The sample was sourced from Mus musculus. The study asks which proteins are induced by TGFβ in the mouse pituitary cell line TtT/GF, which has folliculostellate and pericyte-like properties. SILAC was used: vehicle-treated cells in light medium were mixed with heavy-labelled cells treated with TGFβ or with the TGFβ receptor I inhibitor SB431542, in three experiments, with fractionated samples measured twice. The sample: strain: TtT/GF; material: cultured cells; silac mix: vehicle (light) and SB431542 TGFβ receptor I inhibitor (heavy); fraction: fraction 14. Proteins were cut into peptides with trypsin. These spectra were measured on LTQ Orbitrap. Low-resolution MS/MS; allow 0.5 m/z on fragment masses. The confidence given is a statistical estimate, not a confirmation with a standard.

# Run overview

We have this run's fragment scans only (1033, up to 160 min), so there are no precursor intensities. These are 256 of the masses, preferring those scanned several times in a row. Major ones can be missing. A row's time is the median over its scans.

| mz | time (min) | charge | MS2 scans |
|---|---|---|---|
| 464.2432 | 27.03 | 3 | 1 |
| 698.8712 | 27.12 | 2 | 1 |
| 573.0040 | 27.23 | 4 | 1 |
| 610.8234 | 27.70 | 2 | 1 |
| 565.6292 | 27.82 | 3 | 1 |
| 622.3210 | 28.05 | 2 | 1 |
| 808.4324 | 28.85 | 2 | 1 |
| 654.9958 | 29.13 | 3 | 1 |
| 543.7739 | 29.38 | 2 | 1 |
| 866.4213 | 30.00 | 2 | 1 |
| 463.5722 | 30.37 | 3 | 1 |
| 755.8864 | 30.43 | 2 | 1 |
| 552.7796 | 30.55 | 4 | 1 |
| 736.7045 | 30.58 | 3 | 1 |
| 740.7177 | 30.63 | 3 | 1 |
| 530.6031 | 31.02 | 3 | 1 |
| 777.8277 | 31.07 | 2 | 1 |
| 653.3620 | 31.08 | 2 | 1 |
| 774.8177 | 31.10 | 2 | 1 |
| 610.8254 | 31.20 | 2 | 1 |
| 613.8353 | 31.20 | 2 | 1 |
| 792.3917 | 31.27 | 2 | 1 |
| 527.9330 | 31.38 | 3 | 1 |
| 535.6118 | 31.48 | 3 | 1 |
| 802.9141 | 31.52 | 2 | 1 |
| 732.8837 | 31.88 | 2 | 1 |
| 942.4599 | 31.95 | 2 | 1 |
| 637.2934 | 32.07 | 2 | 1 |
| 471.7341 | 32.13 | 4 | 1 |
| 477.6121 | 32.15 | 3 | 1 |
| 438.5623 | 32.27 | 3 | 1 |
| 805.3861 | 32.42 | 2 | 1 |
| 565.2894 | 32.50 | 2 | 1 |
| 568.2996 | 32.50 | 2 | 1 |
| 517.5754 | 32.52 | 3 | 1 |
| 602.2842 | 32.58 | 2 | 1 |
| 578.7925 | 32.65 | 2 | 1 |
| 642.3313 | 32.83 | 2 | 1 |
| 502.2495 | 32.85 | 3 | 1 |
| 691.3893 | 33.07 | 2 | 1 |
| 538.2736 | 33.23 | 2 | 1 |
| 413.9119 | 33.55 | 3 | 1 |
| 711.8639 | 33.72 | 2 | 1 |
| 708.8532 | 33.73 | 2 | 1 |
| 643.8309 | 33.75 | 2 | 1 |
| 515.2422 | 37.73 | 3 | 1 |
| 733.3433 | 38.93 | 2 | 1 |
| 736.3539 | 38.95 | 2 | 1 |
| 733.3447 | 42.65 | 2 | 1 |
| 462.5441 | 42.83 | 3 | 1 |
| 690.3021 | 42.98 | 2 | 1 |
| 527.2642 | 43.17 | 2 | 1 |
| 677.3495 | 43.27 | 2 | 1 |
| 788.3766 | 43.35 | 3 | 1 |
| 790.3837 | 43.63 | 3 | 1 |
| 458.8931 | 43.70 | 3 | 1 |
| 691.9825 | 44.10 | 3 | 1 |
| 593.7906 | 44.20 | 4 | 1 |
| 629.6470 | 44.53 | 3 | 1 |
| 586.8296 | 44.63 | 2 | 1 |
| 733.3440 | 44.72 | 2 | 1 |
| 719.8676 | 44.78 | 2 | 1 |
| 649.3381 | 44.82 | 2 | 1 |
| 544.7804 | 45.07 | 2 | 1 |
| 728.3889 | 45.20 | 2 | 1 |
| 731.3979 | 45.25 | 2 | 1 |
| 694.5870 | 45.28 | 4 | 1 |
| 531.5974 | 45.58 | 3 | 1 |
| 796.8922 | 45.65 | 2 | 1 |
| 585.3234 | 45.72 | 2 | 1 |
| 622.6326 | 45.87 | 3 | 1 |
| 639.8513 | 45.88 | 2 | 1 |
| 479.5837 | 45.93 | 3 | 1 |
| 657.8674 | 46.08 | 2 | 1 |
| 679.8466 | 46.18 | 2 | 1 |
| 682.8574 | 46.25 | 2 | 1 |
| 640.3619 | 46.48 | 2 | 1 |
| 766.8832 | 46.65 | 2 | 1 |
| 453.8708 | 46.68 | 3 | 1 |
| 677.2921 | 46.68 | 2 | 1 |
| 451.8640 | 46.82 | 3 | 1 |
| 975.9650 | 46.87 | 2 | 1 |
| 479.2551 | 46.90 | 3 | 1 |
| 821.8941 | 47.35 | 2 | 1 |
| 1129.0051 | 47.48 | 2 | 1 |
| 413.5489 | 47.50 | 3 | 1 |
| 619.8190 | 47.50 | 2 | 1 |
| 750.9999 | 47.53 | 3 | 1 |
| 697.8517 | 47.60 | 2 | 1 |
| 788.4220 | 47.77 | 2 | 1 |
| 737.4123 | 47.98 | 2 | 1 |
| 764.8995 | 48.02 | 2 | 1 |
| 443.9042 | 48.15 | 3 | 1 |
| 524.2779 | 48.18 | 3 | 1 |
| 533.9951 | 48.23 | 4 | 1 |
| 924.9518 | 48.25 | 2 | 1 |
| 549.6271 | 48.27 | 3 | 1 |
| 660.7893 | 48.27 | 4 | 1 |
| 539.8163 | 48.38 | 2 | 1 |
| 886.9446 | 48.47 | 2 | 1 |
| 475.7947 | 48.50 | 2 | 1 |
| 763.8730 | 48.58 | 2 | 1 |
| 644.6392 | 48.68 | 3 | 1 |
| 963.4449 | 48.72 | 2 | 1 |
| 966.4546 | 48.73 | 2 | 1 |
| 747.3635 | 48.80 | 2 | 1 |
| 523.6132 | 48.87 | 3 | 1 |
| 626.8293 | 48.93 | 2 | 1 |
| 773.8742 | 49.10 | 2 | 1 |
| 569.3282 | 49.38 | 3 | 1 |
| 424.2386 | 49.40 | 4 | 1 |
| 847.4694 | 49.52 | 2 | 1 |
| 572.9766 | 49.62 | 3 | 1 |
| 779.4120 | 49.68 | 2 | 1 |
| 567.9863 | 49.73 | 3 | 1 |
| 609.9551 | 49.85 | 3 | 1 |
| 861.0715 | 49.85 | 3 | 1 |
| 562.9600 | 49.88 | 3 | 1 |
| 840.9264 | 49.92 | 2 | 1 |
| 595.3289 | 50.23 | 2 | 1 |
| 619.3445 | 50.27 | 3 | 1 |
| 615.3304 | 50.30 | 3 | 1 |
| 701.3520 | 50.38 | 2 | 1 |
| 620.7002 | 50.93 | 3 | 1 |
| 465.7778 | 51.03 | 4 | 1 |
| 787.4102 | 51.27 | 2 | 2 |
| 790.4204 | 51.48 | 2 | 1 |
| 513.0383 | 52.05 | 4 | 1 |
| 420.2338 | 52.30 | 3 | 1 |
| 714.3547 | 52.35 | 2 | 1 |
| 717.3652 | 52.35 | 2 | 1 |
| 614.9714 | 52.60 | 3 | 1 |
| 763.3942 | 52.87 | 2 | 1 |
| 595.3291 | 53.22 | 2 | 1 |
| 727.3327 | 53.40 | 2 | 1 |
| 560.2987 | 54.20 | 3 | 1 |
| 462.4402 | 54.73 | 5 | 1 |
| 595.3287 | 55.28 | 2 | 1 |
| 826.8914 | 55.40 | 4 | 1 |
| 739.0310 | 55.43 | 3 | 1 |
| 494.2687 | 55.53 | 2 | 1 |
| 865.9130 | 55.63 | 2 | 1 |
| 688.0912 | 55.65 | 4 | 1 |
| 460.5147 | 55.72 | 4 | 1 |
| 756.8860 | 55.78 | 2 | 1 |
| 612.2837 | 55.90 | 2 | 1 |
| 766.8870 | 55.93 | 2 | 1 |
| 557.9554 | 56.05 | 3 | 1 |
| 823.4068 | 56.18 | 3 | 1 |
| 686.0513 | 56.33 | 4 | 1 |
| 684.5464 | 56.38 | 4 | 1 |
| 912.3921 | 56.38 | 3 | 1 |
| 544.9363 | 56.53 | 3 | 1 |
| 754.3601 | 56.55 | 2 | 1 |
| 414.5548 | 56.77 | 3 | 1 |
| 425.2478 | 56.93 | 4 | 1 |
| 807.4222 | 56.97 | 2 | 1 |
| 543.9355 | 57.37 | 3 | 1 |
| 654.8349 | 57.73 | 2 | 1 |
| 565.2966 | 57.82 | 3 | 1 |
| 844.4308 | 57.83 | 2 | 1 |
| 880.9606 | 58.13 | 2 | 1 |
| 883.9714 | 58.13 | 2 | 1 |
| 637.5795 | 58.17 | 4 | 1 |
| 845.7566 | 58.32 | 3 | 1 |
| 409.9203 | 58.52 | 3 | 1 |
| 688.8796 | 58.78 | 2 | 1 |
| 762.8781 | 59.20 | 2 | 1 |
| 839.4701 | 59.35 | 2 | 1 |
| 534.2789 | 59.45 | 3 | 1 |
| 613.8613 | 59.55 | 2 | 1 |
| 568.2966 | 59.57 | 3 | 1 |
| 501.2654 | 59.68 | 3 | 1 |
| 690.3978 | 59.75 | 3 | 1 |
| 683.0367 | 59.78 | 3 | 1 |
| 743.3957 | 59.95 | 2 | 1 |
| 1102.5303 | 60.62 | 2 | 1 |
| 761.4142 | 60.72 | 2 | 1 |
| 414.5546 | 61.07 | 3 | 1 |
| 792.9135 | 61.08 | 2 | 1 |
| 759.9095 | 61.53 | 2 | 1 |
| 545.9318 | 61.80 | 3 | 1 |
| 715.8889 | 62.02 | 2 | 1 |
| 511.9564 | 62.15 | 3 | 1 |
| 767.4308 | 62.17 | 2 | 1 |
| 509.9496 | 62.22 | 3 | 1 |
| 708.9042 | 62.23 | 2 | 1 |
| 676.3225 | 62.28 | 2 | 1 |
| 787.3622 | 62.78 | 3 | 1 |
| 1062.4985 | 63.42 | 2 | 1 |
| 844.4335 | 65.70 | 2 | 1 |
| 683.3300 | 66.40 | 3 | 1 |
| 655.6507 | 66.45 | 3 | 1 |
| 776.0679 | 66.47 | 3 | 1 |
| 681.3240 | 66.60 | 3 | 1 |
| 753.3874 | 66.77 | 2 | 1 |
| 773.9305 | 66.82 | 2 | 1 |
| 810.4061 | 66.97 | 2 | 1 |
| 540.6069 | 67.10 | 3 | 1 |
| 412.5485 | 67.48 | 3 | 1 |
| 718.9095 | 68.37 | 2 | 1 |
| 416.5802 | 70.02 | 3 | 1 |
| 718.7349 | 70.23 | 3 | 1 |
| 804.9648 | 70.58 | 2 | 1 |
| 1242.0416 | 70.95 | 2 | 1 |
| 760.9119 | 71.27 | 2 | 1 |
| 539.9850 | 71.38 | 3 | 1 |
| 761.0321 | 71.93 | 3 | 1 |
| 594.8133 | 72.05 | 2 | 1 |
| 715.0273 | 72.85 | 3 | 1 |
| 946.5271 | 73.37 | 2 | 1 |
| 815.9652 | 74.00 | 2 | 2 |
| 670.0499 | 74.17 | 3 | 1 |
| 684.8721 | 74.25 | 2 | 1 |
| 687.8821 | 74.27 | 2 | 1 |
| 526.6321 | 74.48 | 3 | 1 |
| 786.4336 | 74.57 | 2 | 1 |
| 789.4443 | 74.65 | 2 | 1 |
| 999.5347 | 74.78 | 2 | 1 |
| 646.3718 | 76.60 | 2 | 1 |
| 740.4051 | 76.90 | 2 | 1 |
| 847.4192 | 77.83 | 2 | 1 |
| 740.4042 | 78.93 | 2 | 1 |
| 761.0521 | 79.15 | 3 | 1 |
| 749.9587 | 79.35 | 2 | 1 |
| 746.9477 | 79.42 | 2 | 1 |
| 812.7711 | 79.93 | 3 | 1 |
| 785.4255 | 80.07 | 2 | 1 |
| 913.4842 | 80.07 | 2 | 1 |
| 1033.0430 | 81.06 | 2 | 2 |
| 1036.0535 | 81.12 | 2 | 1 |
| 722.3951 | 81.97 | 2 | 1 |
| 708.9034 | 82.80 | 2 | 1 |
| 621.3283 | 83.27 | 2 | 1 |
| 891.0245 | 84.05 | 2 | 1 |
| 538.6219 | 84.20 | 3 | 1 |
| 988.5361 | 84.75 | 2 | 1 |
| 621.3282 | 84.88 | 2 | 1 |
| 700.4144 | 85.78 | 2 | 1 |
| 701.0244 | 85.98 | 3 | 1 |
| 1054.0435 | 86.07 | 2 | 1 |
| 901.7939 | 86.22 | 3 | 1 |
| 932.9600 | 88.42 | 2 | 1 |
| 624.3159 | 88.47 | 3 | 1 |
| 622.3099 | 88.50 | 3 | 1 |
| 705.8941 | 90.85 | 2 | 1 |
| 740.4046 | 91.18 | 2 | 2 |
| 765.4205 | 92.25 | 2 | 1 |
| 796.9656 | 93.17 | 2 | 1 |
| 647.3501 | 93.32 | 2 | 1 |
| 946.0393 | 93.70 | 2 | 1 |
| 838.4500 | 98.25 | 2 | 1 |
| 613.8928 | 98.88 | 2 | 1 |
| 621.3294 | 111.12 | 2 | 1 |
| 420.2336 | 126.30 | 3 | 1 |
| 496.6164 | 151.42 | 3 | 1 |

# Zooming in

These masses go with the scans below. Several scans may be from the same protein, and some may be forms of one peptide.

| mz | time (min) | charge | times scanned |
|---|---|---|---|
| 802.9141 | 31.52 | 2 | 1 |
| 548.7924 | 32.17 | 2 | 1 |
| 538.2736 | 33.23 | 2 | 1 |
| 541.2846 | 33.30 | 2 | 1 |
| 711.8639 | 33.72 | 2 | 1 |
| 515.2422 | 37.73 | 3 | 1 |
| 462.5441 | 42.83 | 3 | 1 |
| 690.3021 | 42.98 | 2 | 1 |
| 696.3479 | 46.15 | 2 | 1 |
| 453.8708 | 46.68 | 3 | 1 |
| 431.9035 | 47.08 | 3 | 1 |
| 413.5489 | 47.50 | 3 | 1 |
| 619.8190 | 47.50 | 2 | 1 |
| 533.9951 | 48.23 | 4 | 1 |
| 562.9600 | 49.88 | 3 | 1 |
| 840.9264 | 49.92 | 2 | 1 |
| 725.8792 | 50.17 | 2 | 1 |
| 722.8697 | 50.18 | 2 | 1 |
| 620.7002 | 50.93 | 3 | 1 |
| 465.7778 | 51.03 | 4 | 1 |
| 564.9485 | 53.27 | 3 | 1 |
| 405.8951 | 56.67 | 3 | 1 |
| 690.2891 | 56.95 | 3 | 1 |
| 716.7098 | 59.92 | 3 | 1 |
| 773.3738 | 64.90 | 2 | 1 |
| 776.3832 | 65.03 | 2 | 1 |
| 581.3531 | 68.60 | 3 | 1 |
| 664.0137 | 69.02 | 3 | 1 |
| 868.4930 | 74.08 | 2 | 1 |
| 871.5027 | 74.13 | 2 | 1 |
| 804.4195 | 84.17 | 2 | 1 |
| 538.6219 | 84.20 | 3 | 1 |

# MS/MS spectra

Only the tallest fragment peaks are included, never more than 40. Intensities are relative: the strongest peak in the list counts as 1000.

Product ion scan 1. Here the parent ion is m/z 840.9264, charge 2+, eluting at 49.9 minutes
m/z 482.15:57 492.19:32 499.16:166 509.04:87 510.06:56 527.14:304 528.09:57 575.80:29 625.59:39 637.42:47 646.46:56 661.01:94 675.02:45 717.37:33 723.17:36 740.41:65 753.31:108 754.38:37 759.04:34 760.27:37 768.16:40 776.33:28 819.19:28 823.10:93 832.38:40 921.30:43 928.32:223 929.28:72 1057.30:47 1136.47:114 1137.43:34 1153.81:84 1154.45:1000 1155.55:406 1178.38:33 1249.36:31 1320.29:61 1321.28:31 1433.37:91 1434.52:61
Candidates, best first:
* SNMGHPEPASGLAALTK: 0.99
Assigned peaks: 499.16 a5, 509.04 b5-H2O, 527.14 b5, 528.09 b5 M+1, 646.46 y13++, 661.01 b14++, 740.41 y15++, 753.31 b7, 754.38 b7 M+1, 760.27 y8, 921.30 b9, 928.32 y10, 929.28 y10 M+1, 1057.30 y11, 1136.47 y12-H2O, 1154.45 y12, 1155.55 y12 M+1, 1178.38 b12, 1249.36 b13, 1320.29 b14, 1321.28 b14 M+1, 1433.37 b15, 1434.52 b15 M+1

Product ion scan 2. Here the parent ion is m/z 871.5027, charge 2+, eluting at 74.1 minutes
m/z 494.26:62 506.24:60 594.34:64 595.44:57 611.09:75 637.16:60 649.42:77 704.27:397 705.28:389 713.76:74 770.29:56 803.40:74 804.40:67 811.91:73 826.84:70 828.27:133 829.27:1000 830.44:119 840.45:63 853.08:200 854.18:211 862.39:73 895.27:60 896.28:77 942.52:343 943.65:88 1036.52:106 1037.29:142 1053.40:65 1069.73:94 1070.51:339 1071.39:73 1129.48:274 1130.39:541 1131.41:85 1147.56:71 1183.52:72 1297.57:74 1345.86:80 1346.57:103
Candidates, best first:
* TTIENIQLPHTLLSR[Label:13C(6)]: 0.99
Assigned peaks: 494.26 y4, 649.42 y11++, 713.76 y12++, 770.29 y13++, 829.27 y7, 830.44 y7 M+1, 862.39 precursor-H2O++, 895.27 b8-H2O, 896.28 b8-NH3, 942.52 y8, 943.65 y8 M+1, 1053.40 y9-NH3, 1070.51 y9, 1071.39 y9 M+1, 1129.48 b10-H2O, 1130.39 b10-NH3, 1131.41 b10-NH3 M+1, 1147.56 b10, 1183.52 y10, 1297.57 y11

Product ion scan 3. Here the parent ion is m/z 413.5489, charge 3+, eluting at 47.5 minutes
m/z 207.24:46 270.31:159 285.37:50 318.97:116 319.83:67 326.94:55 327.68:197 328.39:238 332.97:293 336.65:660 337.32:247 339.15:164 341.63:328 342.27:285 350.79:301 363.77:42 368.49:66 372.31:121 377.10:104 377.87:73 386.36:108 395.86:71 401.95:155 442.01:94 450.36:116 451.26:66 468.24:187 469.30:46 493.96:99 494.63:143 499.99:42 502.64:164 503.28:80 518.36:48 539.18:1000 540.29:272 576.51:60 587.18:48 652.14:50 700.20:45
Candidates, best first:
* SFHQSLAEWK[Label:13C(6)]: 0.99
Assigned peaks: 270.31 y4++, 326.94 y5++, 339.15 y2, 341.63 b6-H2O++, 350.79 b6++, 372.31 b3, 386.36 b7++, 468.24 y3, 469.30 y3 M+1, 493.96 y8-H2O++, 502.64 y8++, 539.18 y4, 540.29 y4 M+1, 576.51 y9++, 587.18 b5, 700.20 b6

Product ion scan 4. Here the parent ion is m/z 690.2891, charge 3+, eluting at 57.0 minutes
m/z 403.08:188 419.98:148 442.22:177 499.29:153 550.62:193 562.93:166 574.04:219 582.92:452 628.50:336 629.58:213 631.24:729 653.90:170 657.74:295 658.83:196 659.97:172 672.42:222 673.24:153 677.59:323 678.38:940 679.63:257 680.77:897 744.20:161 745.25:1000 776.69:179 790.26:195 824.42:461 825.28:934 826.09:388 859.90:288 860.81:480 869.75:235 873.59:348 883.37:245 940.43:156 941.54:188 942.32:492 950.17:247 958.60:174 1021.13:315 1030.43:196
Candidates, best first:
* QGYAC[Carbamidomethyl]EVC[Carbamidomethyl]AFSC[Carbamidomethyl]HVSC[Carbamidomethyl]K[Label:13C(6)]: 0.99
Assigned peaks: 403.08 b4-NH3, 442.22 y7++, 499.29 y4, 628.50 b11-H2O++ or y15+++, 631.24 y10++, 680.77 y11++, 745.25 y12++, 790.26 b7-H2O, 825.28 y13++, 860.81 y14++, 883.37 y7, 942.32 y15++, 1030.43 y8

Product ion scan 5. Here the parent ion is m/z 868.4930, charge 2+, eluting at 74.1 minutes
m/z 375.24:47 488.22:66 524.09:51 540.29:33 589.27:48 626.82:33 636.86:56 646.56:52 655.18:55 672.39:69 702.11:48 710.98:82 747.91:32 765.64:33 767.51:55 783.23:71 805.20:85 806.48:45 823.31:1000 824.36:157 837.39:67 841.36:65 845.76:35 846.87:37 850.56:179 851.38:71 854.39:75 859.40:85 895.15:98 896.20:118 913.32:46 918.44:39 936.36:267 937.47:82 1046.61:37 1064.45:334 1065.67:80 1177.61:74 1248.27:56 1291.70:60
Against scan 2, the neutral mass is about 6.02 Da lighter. Moved by the same mass: scan 2's y4 to 488.22, y7 to 823.31, y8 to 936.36, y9 to 1064.45, y10 to 1177.61.
Candidates, best first:
* TTIENIQLPHTLLSR: 0.99
Assigned peaks: 375.24 y3, 488.22 y4, 589.27 y5, 646.56 y11++, 655.18 b6-NH3, 710.98 y12++, 767.51 y13++, 783.23 b7-NH3, 806.48 y7-NH3, 823.31 y7, 824.36 y7 M+1, 859.40 precursor-H2O++, 896.20 b8-NH3, 913.32 b8, 918.44 y8-H2O, 936.36 y8, 937.47 y8 M+1, 1046.61 y9-H2O, 1064.45 y9, 1177.61 y10, 1291.70 y11

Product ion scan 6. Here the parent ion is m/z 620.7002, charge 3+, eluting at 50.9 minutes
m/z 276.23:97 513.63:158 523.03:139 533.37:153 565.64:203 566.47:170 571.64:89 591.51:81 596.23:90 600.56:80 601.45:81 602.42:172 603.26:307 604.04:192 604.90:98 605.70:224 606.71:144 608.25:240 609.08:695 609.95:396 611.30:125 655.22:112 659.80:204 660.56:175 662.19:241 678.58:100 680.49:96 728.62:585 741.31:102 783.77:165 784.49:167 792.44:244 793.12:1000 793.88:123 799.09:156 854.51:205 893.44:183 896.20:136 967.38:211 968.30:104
Candidates, best first:
* FQEHIIQAPK[Label:13C(6)]PVEAIK[Label:13C(6)]: 0.99
Assigned peaks: 276.23 b2, 603.26 y11++, 655.22 b5, 659.80 y12++, 662.19 y6, 728.62 y13++, 793.12 y14++, 854.51 b15++, 893.44 y8, 896.20 b7, 967.38 b8, 968.30 b8 M+1

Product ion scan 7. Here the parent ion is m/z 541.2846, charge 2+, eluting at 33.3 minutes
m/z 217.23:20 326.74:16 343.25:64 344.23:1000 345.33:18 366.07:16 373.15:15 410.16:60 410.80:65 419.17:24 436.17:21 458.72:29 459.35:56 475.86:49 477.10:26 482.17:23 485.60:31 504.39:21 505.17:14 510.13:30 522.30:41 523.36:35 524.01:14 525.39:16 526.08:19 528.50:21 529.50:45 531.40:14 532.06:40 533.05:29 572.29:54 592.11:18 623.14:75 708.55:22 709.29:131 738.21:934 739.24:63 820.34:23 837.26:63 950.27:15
Candidates, best first:
* MLQHIDYR[Label:13C(6)]: 0.99
Assigned peaks: 344.23 y2, 419.17 y6++, 475.86 y7++, 482.17 a4, 510.13 b4, 572.29 y4, 623.14 b5, 709.29 y5, 738.21 b6, 739.24 b6 M+1, 820.34 y6-NH3, 837.26 y6

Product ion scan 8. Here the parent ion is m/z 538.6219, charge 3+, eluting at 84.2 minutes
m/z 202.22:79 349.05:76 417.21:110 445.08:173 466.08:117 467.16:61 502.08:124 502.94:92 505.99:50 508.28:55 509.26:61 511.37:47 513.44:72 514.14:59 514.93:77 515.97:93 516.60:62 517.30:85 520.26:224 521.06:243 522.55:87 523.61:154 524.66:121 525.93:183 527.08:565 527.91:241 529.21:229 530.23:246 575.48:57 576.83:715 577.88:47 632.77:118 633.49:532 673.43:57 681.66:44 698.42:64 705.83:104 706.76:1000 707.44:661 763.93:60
Candidates, best first:
* SNFLVLC[Carbamidomethyl]YLHDVK[Label:13C(6)]: 0.99
Assigned peaks: 202.22 b2, 349.05 b3, 527.08 y8++, 576.83 y9++, 633.49 y10++, 706.76 y11++, 763.93 y12++

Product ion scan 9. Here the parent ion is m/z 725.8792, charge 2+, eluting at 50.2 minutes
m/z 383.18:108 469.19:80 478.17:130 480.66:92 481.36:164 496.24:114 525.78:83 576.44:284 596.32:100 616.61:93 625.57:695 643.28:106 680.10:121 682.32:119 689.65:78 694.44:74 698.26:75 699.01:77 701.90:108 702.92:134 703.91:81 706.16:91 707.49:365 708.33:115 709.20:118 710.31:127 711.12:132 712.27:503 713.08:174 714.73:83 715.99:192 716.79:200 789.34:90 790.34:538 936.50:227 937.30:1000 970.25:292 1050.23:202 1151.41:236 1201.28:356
Candidates, best first:
* TVVTIFGHDC[Carbamidomethyl]APK[Label:13C(6)]: 0.99
Assigned peaks: 383.18 b4-H2O, 469.19 y8++, 481.36 y4, 496.24 b5-H2O, 525.78 y9++, 576.44 y10++, 596.32 y5, 625.57 y11++, 643.28 b6-H2O, 716.79 precursor-H2O++, 790.34 y7, 937.30 y8, 970.25 b9, 1050.23 y9, 1151.41 y10, 1201.28 b11

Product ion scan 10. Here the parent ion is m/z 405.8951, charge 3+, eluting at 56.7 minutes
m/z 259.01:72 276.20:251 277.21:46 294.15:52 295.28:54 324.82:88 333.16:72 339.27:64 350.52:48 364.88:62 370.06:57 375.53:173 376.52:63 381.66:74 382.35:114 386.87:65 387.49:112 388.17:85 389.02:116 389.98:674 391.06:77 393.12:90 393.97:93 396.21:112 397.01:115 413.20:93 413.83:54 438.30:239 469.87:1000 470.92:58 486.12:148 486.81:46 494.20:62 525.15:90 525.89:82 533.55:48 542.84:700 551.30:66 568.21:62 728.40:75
Candidates, best first:
* MIHEGPLVWK[Label:13C(6)]: 0.99
Assigned peaks: 324.82 y5++ or y8+++, 333.16 b6++, 339.27 y2, 382.35 b3, 389.98 b7++, 438.30 y3, 486.12 y8++, 542.84 y9++, 551.30 y4, 568.21 b5

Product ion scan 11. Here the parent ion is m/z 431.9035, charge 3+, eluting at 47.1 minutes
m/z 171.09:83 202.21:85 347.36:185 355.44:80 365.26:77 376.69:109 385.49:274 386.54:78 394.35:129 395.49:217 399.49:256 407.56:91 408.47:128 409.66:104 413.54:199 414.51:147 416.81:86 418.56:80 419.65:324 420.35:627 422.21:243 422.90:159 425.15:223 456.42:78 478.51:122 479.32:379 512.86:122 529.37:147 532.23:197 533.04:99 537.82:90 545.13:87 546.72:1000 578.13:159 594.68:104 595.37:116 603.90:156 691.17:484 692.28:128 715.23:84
Candidates, best first:
* SNTHEFVNLVK[Label:13C(6)]: 0.98
Assigned peaks: 202.21 b2, 347.36 y3-H2O, 365.26 y3, 408.47 b7++, 422.21 b4-H2O, 456.42 b8-H2O++, 479.32 y4, 512.86 b9-H2O++, 546.72 y9++, 603.90 y10++

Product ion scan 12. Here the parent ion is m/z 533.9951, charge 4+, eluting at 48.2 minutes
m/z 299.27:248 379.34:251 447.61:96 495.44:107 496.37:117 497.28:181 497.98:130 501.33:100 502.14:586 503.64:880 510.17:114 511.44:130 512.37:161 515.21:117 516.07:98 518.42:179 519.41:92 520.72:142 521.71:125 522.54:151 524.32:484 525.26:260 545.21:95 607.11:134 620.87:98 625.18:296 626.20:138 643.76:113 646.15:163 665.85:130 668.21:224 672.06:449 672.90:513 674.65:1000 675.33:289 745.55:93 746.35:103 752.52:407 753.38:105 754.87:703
Candidates, best first:
* MHSVGIC[Carbamidomethyl]GSDVHYWEHGR[Label:13C(6)]: 0.85
* other: 0.15
Assigned peaks: 503.64 y12+++, 512.37 b5, 625.18 b6, 626.20 b6 M+1, 674.65 y11++, 754.87 y12++

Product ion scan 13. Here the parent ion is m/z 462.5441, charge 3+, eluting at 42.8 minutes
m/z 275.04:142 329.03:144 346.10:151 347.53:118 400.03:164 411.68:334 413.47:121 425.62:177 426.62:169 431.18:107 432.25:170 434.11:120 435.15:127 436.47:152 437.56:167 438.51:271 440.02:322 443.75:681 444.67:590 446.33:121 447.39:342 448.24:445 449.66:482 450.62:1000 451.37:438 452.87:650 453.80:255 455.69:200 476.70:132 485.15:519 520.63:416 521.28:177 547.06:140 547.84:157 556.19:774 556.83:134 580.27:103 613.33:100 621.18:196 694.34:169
Candidates, best first:
* C[Carbamidomethyl]NAAFGANDFHR[Label:13C(6)]: 0.99
Assigned peaks: 275.04 b2, 346.10 b3, 411.68 y7++, 485.15 y8++, 520.63 y9++, 556.19 y10++, 580.27 y4, 613.33 y11++, 621.18 b6, 694.34 y5

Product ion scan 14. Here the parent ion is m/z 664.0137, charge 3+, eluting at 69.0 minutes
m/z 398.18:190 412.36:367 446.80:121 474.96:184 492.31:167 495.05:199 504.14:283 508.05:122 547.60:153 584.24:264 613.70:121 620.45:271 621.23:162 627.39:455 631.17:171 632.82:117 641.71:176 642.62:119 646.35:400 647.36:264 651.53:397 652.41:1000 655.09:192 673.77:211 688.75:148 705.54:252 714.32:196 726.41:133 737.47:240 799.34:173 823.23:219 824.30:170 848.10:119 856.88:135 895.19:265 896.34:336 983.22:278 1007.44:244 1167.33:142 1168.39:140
Candidates, best first: unidentified

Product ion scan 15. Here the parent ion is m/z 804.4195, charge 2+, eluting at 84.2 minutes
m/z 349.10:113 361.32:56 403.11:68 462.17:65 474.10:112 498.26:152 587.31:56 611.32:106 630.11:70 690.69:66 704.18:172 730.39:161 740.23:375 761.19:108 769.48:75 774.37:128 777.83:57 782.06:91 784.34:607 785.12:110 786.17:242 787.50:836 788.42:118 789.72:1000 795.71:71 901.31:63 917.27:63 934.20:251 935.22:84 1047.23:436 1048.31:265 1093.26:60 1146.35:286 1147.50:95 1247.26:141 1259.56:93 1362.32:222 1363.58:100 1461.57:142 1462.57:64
Against scan 8, the neutral mass is about 6.02 Da lighter. Shared peaks include that scan's b3. Shifted by that mass, divided by the ion's charge: that scan's y10++ to 630.11, y11++ to 704.18, y12++ to 761.19.
Candidates, best first:
* SNFLVLC[Carbamidomethyl]YLHDVK: 0.99
Assigned peaks: 349.10 b3, 361.32 y3, 462.17 b4, 498.26 y4, 611.32 y5, 630.11 y10++, 704.18 y11++, 761.19 y12++, 774.37 y6, 917.27 y7-NH3, 934.20 y7, 935.22 y7 M+1, 1047.23 y8, 1048.31 y8 M+1, 1093.26 b9-NH3, 1146.35 y9, 1147.50 y9 M+1, 1247.26 b10, 1259.56 y10, 1362.32 b11, 1461.57 b12, 1462.57 b12 M+1

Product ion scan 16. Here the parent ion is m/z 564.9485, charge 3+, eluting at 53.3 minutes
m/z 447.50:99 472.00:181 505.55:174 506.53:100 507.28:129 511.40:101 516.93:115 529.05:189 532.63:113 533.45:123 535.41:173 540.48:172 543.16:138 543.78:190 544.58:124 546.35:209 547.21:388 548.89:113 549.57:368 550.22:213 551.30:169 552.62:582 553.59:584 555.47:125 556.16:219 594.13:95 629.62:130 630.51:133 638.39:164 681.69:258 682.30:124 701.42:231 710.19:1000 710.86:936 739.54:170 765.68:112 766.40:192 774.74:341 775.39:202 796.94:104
Candidates, best first:
* SGEGSQHPFGAMNIVR[Label:13C(6)]: 0.99
Assigned peaks: 507.28 y4, 546.35 b6, 638.39 y5 or y11++, 710.19 y13++, 766.40 y7, 774.74 y14++

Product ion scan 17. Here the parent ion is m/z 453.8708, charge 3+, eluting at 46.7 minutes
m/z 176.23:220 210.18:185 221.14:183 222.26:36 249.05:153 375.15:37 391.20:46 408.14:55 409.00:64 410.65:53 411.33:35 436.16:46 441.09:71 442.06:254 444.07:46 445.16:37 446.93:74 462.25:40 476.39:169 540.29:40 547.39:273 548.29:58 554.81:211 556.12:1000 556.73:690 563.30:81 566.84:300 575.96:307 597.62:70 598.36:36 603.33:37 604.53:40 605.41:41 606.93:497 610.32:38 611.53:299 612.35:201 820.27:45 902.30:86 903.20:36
Candidates, best first:
* FTC[Carbamidomethyl]MAWTHDGK[Label:13C(6)]: 0.99
Assigned peaks: 210.18 y2, 221.14 a2, 249.05 b2, 375.15 y6++, 391.20 b3-H2O, 409.00 b3, 410.65 y7++, 462.25 y4, 476.39 y8++, 540.29 b4, 547.39 y9-H2O++, 556.12 y9++, 563.30 y5, 566.84 b9-H2O++, 575.96 b9++, 604.53 b10++, 606.93 y10++, 820.27 y7

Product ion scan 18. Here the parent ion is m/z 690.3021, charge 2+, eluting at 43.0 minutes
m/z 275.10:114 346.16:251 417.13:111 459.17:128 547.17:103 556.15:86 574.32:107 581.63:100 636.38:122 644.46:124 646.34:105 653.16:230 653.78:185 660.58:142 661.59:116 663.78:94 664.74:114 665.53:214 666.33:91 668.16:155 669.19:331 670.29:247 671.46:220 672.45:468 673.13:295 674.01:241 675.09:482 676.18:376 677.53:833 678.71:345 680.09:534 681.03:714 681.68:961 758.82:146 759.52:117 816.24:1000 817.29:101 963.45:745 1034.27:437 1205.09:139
Compared with scan 13, this peptide measures about 6.02 Da lighter. Shared peaks include scan 13's b2 and b3. Shifted by that mass: that scan's y4 to 574.32.
Candidates, best first:
* C[Carbamidomethyl]NAAFGANDFHR: 0.99
Assigned peaks: 275.10 b2, 346.16 b3, 417.13 b4, 459.17 y3, 547.17 b5-NH3, 556.15 y4-H2O, 574.32 y4, 681.68 precursor-H2O++, 816.24 y7, 817.29 y7 M+1, 963.45 y8, 1034.27 y9

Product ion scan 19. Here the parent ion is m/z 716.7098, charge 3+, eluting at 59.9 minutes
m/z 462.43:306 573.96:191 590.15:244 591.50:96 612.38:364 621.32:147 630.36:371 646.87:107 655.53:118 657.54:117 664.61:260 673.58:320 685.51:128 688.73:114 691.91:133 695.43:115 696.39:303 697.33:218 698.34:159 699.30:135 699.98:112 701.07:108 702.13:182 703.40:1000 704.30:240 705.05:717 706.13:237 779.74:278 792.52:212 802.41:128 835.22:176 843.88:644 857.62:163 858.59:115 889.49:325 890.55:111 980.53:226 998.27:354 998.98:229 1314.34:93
Candidates, best first:
* STSSAMGGSHQDLSVIQPIVK[Label:13C(6)]: 0.99
Assigned peaks: 462.43 y4, 573.96 b12++, 590.15 y5 or y17-H2O+++, 621.32 b13-H2O++, 630.36 b13++, 673.58 b14++, 691.91 y12++, 703.40 y6, 704.30 y6 M+1, 779.74 b16++, 792.52 y15++, 802.41 y7, 843.88 b17++, 889.49 y8, 890.55 y8 M+1, 980.53 y19++, 998.27 b20++

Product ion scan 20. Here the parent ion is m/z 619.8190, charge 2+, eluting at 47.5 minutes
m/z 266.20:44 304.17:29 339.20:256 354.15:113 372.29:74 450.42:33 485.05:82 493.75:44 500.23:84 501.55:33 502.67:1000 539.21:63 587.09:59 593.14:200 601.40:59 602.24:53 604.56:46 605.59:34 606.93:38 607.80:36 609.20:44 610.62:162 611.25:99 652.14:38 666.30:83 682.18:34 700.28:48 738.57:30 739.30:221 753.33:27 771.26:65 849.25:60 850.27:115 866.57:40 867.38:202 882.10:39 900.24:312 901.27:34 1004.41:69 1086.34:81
Same neutral mass as scan 3, in a different charge state and at about the same time. Recurring here: that scan's b5, b6, y2, y4 and y8++.
Candidates, best first:
* SFHQSLAEWK[Label:13C(6)]: 0.99
Assigned peaks: 339.20 y2, 354.15 b3-H2O, 500.23 b4, 502.67 y8++, 539.21 y4, 587.09 b5, 610.62 precursor-H2O++, 652.14 y5, 682.18 b6-H2O, 700.28 b6, 739.30 y6, 753.33 b7-H2O, 771.26 b7, 849.25 y7-H2O, 850.27 y7-NH3, 867.38 y7, 900.24 b8, 901.27 b8 M+1, 1004.41 y8, 1086.34 b9

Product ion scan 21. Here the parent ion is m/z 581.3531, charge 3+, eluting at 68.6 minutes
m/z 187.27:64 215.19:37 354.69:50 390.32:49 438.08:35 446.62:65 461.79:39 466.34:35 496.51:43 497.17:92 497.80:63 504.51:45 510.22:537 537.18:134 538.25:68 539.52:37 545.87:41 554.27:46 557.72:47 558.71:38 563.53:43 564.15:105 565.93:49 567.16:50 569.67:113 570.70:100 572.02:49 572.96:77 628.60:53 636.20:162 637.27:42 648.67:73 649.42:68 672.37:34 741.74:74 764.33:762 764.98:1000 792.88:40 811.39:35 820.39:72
Candidates, best first:
* TLPK[Label:13C(6)]PHLEAIVENLR[Label:13C(6)]: 0.75
* other: 0.25
Assigned peaks: 215.19 b2, 461.79 b8++, 497.17 b9++, 510.22 y13+++, 537.18 y4, 636.20 y5, 637.27 y5 M+1, 764.33 y13++, 820.39 y7

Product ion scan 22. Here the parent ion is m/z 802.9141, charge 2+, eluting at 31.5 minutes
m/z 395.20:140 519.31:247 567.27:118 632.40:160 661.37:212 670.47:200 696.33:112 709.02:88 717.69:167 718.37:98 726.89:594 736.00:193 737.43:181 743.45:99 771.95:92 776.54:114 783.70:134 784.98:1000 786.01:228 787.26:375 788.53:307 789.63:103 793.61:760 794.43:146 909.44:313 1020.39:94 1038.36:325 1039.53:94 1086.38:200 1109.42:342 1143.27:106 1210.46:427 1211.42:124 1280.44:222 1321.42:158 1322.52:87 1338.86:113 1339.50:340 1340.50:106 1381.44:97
Candidates, best first:
* MK[Label:13C(6)]ETAENYLGHTAK[Label:13C(6)]: 0.99
Assigned peaks: 395.20 b3, 519.31 y5, 567.27 b5, 661.37 y12-H2O++, 670.47 y12++, 696.33 b6, 726.89 b13++, 737.43 y13++, 793.61 precursor-H2O++, 909.44 y8, 1020.39 y9-H2O, 1038.36 y9, 1039.53 y9 M+1, 1086.38 b9, 1109.42 y10, 1143.27 b10, 1210.46 y11, 1211.42 y11 M+1, 1280.44 b11, 1321.42 y12-H2O, 1339.50 y12, 1340.50 y12 M+1, 1381.44 b12

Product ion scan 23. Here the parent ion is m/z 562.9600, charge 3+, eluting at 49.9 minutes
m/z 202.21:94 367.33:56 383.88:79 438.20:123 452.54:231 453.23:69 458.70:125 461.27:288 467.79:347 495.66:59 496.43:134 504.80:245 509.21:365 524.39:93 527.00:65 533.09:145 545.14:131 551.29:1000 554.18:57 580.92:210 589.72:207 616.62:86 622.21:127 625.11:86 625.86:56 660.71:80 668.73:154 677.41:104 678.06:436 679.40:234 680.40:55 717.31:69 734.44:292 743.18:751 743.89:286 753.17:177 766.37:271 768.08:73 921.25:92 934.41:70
Compared with scan 1, the neutral mass is about 6.02 Da heavier. Shared peaks include scan 1's b5, b7, b9 and b14++. Shifted by that mass, divided by the ion's charge: that scan's y8 to 766.37, y10 to 934.41, y15++ to 743.18.
Candidates, best first:
* SNMGHPEPASGLAALTK[Label:13C(6)]: 0.99
Assigned peaks: 367.33 y3, 383.88 y8++, 438.20 y4, 458.70 y10-H2O++, 461.27 b9++, 467.79 y10++, 495.66 b10-H2O++, 504.80 b10++, 509.21 y5, 527.00 b5, 533.09 b11++, 580.92 y12++ or b12-H2O++, 589.72 b12++, 622.21 y6, 625.11 b13++, 660.71 b14++, 668.73 y14-H2O++, 678.06 y14++, 679.40 y7, 680.40 y7 M+1, 717.31 b15++, 734.44 y15-H2O++, 743.18 y15++, 753.17 b7, 766.37 y8, 768.08 b16++, 921.25 b9, 934.41 y10

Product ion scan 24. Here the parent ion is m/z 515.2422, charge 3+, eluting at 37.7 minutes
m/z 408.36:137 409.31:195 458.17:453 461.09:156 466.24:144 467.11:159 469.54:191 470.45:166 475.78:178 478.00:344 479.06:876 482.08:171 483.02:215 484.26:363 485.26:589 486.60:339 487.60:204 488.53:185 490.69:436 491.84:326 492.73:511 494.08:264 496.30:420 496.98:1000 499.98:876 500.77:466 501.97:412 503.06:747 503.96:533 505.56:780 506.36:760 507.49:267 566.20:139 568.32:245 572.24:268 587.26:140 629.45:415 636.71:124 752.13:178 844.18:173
Candidates, best first:
* YPHC[Carbamidomethyl]TGGAAGYIDR[Label:13C(6)]: 0.60
* other: 0.40
Assigned peaks: 409.31 y3, 458.17 b9++, 461.09 y13+++, 486.60 b10++, 494.08 y10++, 568.32 b11++, 572.24 y4, 629.45 y5, 844.18 b8

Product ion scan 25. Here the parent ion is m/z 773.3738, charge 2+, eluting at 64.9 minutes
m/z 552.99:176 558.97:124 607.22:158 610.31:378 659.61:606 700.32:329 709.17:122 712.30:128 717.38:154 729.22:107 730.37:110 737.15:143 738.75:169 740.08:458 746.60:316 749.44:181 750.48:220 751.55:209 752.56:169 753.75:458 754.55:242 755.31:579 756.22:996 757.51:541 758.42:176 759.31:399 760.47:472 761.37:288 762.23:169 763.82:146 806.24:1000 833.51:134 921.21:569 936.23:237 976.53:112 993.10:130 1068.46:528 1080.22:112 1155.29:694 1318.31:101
Candidates, best first:
* GAVYSFDPVGSYQR: 0.99
Assigned peaks: 552.99 y4, 607.22 b6-H2O, 610.31 y5, 659.61 y11++, 709.17 y6, 740.08 b7, 806.24 y7, 921.21 y8, 936.23 b9, 993.10 b10, 1068.46 y9, 1080.22 b11, 1155.29 y10, 1318.31 y11

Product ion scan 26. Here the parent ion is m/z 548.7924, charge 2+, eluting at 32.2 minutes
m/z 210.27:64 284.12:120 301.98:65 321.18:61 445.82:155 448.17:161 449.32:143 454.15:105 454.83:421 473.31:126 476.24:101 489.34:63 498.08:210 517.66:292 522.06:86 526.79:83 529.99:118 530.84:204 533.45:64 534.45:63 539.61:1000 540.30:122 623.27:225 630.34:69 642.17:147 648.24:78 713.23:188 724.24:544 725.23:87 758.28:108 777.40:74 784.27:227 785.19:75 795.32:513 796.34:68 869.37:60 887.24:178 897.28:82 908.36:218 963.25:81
Candidates, best first:
* TSLATFHEGK[Label:13C(6)]: 0.99
Assigned peaks: 284.12 b3-H2O, 301.98 b3, 321.18 y3-H2O, 445.82 y8-H2O++, 454.83 y8++, 476.24 y4, 489.34 y9-H2O++, 498.08 y9++, 539.61 precursor-H2O++, 623.27 y5, 724.24 y6, 725.23 y6 M+1, 758.28 b7, 777.40 y7-H2O, 795.32 y7, 796.34 y7 M+1, 869.37 b8-H2O, 887.24 b8, 908.36 y8

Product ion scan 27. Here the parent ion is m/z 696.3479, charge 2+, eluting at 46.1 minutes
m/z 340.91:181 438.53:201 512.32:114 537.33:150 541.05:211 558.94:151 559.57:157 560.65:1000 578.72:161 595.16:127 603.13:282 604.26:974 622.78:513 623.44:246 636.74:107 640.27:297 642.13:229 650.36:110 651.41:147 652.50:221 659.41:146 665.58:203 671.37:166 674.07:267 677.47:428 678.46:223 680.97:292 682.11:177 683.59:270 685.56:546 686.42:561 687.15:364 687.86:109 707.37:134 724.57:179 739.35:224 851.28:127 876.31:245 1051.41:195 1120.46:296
Candidates, best first:
* SPSPFHVVAEC[Carbamidomethyl]R[Label:13C(6)]: 0.99
Assigned peaks: 438.53 y7++, 512.32 y8++, 541.05 y4, 560.65 y9++, 604.26 y10++, 640.27 y5, 687.15 precursor-H2O++, 739.35 y6, 851.28 b8, 876.31 y7, 1051.41 b10, 1120.46 y9

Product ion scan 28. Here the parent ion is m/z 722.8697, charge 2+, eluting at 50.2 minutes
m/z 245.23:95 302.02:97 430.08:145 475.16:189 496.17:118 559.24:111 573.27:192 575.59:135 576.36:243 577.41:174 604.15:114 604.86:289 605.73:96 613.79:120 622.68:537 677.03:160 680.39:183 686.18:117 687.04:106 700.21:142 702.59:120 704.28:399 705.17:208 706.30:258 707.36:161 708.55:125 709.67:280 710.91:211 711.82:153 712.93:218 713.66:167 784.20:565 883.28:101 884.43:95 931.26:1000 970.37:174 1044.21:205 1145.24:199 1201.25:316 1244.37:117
Compared with scan 9, this peptide measures about 6.02 Da lighter. Shared peaks include scan 9's b9 and b11. Shifted by that mass: that scan's y4 to 475.16, y7 to 784.20, y8 to 931.26, y9 to 1044.21, y10 to 1145.24.
Candidates, best first:
* TVVTIFGHDC[Carbamidomethyl]APK: 0.99
Assigned peaks: 475.16 y4, 496.17 b5-H2O, 622.68 y11++, 700.21 b7-H2O, 713.66 precursor-H2O++, 784.20 y7, 931.26 y8, 970.37 b9, 1044.21 y9, 1145.24 y10, 1201.25 b11, 1244.37 y11

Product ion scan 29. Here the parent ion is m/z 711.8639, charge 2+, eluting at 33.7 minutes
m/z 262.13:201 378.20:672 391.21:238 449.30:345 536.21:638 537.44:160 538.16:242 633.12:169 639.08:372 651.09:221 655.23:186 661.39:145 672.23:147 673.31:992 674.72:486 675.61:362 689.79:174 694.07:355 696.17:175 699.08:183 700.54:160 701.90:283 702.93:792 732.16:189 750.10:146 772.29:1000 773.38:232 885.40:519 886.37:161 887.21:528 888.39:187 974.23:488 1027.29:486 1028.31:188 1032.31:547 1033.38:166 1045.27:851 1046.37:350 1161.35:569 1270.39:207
Candidates, best first:
* TC[Carbamidomethyl]EFIVHSAPQK[Label:13C(6)]: 0.99
Assigned peaks: 262.13 b2, 378.20 y3, 391.21 b3, 449.30 y4, 536.21 y5, 538.16 b4, 633.12 b5-H2O, 651.09 b5, 655.23 y6-H2O, 661.39 y11++, 673.31 y6, 702.93 precursor-H2O++, 732.16 b6-H2O, 750.10 b6, 772.29 y7, 773.38 y7 M+1, 885.40 y8, 886.37 y8 M+1, 887.21 b7, 888.39 b7 M+1, 974.23 b8, 1027.29 b9-H2O, 1028.31 b9-H2O M+1, 1032.31 y9, 1033.38 y9 M+1, 1045.27 b9, 1046.37 b9 M+1, 1161.35 y10, 1270.39 b11

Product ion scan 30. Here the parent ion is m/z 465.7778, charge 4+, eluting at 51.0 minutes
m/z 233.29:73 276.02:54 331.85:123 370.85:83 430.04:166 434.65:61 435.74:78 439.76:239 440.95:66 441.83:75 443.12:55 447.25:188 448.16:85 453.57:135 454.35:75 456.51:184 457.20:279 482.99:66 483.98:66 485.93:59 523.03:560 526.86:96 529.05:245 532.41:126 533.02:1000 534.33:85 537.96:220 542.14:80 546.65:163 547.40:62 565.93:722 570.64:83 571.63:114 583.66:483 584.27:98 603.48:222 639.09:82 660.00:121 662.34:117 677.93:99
Same neutral mass as scan 6, at another charge and at about the same time. The peaks in common include scan 6's b2, y6, y11++ and y12++.
Candidates, best first:
* FQEHIIQAPK[Label:13C(6)]PVEAIK[Label:13C(6)]: 0.99
Assigned peaks: 276.02 b2, 331.85 y6++, 447.25 y8++, 482.99 y9++, 533.02 b9++, 542.14 b4, 603.48 y11++, 660.00 y12++, 662.34 y6

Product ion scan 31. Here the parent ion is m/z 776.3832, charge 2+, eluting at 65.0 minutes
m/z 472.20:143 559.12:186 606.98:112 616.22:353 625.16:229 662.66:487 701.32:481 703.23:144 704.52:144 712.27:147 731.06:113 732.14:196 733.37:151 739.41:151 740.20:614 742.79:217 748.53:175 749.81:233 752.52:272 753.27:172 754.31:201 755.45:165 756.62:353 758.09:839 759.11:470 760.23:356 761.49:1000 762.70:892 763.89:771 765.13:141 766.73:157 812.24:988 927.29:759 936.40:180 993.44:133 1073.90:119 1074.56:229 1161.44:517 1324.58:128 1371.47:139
Against scan 25, the neutral mass is about 6.02 Da heavier. The peaks in common include scan 25's b7, b9 and b10. Moved by the same mass: that scan's y4 to 559.12, y5 to 616.22, y7 to 812.24, y8 to 927.29, y9 to 1074.56.
Candidates, best first:
* GAVYSFDPVGSYQR[Label:13C(6)]: 0.99
Assigned peaks: 472.20 y3, 559.12 y4, 606.98 b6-H2O, 616.22 y5, 625.16 b6, 662.66 y11++, 703.23 y12-H2O++, 712.27 y12++ or a7, 740.20 b7, 812.24 y7, 927.29 y8, 936.40 b9, 993.44 b10, 1074.56 y9, 1161.44 y10, 1324.58 y11, 1371.47 b13

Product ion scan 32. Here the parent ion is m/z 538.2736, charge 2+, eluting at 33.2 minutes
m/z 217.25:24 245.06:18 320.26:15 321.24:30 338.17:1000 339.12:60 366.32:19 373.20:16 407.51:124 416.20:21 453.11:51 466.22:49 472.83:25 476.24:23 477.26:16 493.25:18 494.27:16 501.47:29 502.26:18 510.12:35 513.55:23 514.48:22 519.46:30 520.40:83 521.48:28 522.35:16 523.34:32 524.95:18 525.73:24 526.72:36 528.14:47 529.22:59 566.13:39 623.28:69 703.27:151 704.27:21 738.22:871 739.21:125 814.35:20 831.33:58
Relative to scan 7, the neutral mass is about 6.02 Da lighter. Shared peaks include scan 7's b4, b5 and b6. Moved by the same mass, divided by the ion's charge: scan 7's y2 to 338.17, y4 to 566.13, y5 to 703.27, y6 to 831.33, y6++ to 416.20.
Candidates, best first:
* MLQHIDYR: 0.99
Assigned peaks: 245.06 b2, 338.17 y2, 407.51 y6-H2O++ or y6-NH3++, 416.20 y6++, 453.11 y3, 472.83 y7++, 510.12 b4, 529.22 precursor-H2O++, 566.13 y4, 623.28 b5, 703.27 y5, 704.27 y5 M+1, 738.22 b6, 739.21 b6 M+1, 831.33 y6

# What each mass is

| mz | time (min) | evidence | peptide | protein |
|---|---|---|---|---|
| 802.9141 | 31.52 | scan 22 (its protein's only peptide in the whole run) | MK[Label:13C(6)]ETAENYLGHTAK[Label:13C(6)] | Hspa9 (rests on one peptide) |
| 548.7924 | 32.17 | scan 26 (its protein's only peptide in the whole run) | TSLATFHEGK[Label:13C(6)] | Wdfy1 (rests on one peptide) |
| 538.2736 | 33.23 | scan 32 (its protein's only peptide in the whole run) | MLQHIDYR | Snrpb (or a close relative) (rests on one peptide) |
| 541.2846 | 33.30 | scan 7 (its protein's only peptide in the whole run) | MLQHIDYR[Label:13C(6)] | Snrpb (or a close relative) (rests on one peptide) |
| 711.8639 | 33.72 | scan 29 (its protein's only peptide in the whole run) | TC[Carbamidomethyl]EFIVHSAPQK[Label:13C(6)] | Vps26c (rests on one peptide) |
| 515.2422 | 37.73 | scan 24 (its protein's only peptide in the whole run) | YPHC[Carbamidomethyl]TGGAAGYIDR[Label:13C(6)] (uncertain) | Hgsnat, if the peptide is right (rests on one peptide) |
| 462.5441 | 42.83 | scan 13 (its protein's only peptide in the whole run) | C[Carbamidomethyl]NAAFGANDFHR[Label:13C(6)] | Rnf20 (rests on one peptide) |
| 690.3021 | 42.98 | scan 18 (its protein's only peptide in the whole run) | C[Carbamidomethyl]NAAFGANDFHR | Rnf20 (rests on one peptide) |
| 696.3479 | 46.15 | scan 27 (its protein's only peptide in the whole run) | SPSPFHVVAEC[Carbamidomethyl]R[Label:13C(6)] | Dnpep (rests on one peptide) |
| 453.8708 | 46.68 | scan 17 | FTC[Carbamidomethyl]MAWTHDGK[Label:13C(6)] | Prep |
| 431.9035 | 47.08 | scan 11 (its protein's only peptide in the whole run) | SNTHEFVNLVK[Label:13C(6)] | Vps26a (rests on one peptide) |
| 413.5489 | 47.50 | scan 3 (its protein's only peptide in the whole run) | SFHQSLAEWK[Label:13C(6)] | Atp1b3 (rests on one peptide) |
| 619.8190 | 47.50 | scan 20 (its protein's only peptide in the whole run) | SFHQSLAEWK[Label:13C(6)] | Atp1b3 (rests on one peptide) |
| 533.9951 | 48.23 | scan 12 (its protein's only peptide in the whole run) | MHSVGIC[Carbamidomethyl]GSDVHYWEHGR[Label:13C(6)] | Sord (rests on one peptide) |
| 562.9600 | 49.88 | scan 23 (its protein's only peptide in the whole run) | SNMGHPEPASGLAALTK[Label:13C(6)] | Fasn (rests on one peptide) |
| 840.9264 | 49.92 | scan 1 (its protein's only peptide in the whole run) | SNMGHPEPASGLAALTK | Fasn (rests on one peptide) |
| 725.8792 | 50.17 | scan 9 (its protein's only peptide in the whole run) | TVVTIFGHDC[Carbamidomethyl]APK[Label:13C(6)] | Sh3bp4 (rests on one peptide) |
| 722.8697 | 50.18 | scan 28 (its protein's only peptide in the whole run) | TVVTIFGHDC[Carbamidomethyl]APK | Sh3bp4 (rests on one peptide) |
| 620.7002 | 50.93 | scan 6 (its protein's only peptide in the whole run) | FQEHIIQAPK[Label:13C(6)]PVEAIK[Label:13C(6)] | Chordc1 (rests on one peptide) |
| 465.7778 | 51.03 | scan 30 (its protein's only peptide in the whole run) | FQEHIIQAPK[Label:13C(6)]PVEAIK[Label:13C(6)] | Chordc1 (rests on one peptide) |
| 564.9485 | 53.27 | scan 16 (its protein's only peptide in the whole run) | SGEGSQHPFGAMNIVR[Label:13C(6)] | Hikeshi (rests on one peptide) |
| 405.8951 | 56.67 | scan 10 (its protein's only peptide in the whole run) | MIHEGPLVWK[Label:13C(6)] | Arhgef12 (rests on one peptide) |
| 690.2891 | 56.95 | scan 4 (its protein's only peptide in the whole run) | QGYAC[Carbamidomethyl]EVC[Carbamidomethyl]AFSC[Carbamidomethyl]HVSC[Carbamidomethyl]K[Label:13C(6)] | Cdc42bpb (rests on one peptide) |
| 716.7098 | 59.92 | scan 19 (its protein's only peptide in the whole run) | STSSAMGGSHQDLSVIQPIVK[Label:13C(6)] | Rab3ip (rests on one peptide) |
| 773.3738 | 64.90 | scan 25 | GAVYSFDPVGSYQR | Psmb1 |
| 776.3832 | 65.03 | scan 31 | GAVYSFDPVGSYQR[Label:13C(6)] | Psmb1 |
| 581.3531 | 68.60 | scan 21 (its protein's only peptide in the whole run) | TLPK[Label:13C(6)]PHLEAIVENLR[Label:13C(6)] (uncertain) | Pfkl, if the peptide is right (rests on one peptide) |
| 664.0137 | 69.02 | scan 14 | unknown | - |
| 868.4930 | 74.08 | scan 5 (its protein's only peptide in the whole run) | TTIENIQLPHTLLSR | Mcm4 (rests on one peptide) |
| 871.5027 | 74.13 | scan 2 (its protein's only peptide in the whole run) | TTIENIQLPHTLLSR[Label:13C(6)] | Mcm4 (rests on one peptide) |
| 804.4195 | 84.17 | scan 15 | SNFLVLC[Carbamidomethyl]YLHDVK | Prep |
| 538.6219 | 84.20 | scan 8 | SNFLVLC[Carbamidomethyl]YLHDVK[Label:13C(6)] | Prep |

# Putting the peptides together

- Scans 8, 15 and 17: 2 peptides of Prolyl endopeptidase (Prep, Q9QUR6). These scans cover residues 173-183 and 346-358 of its 710 residues.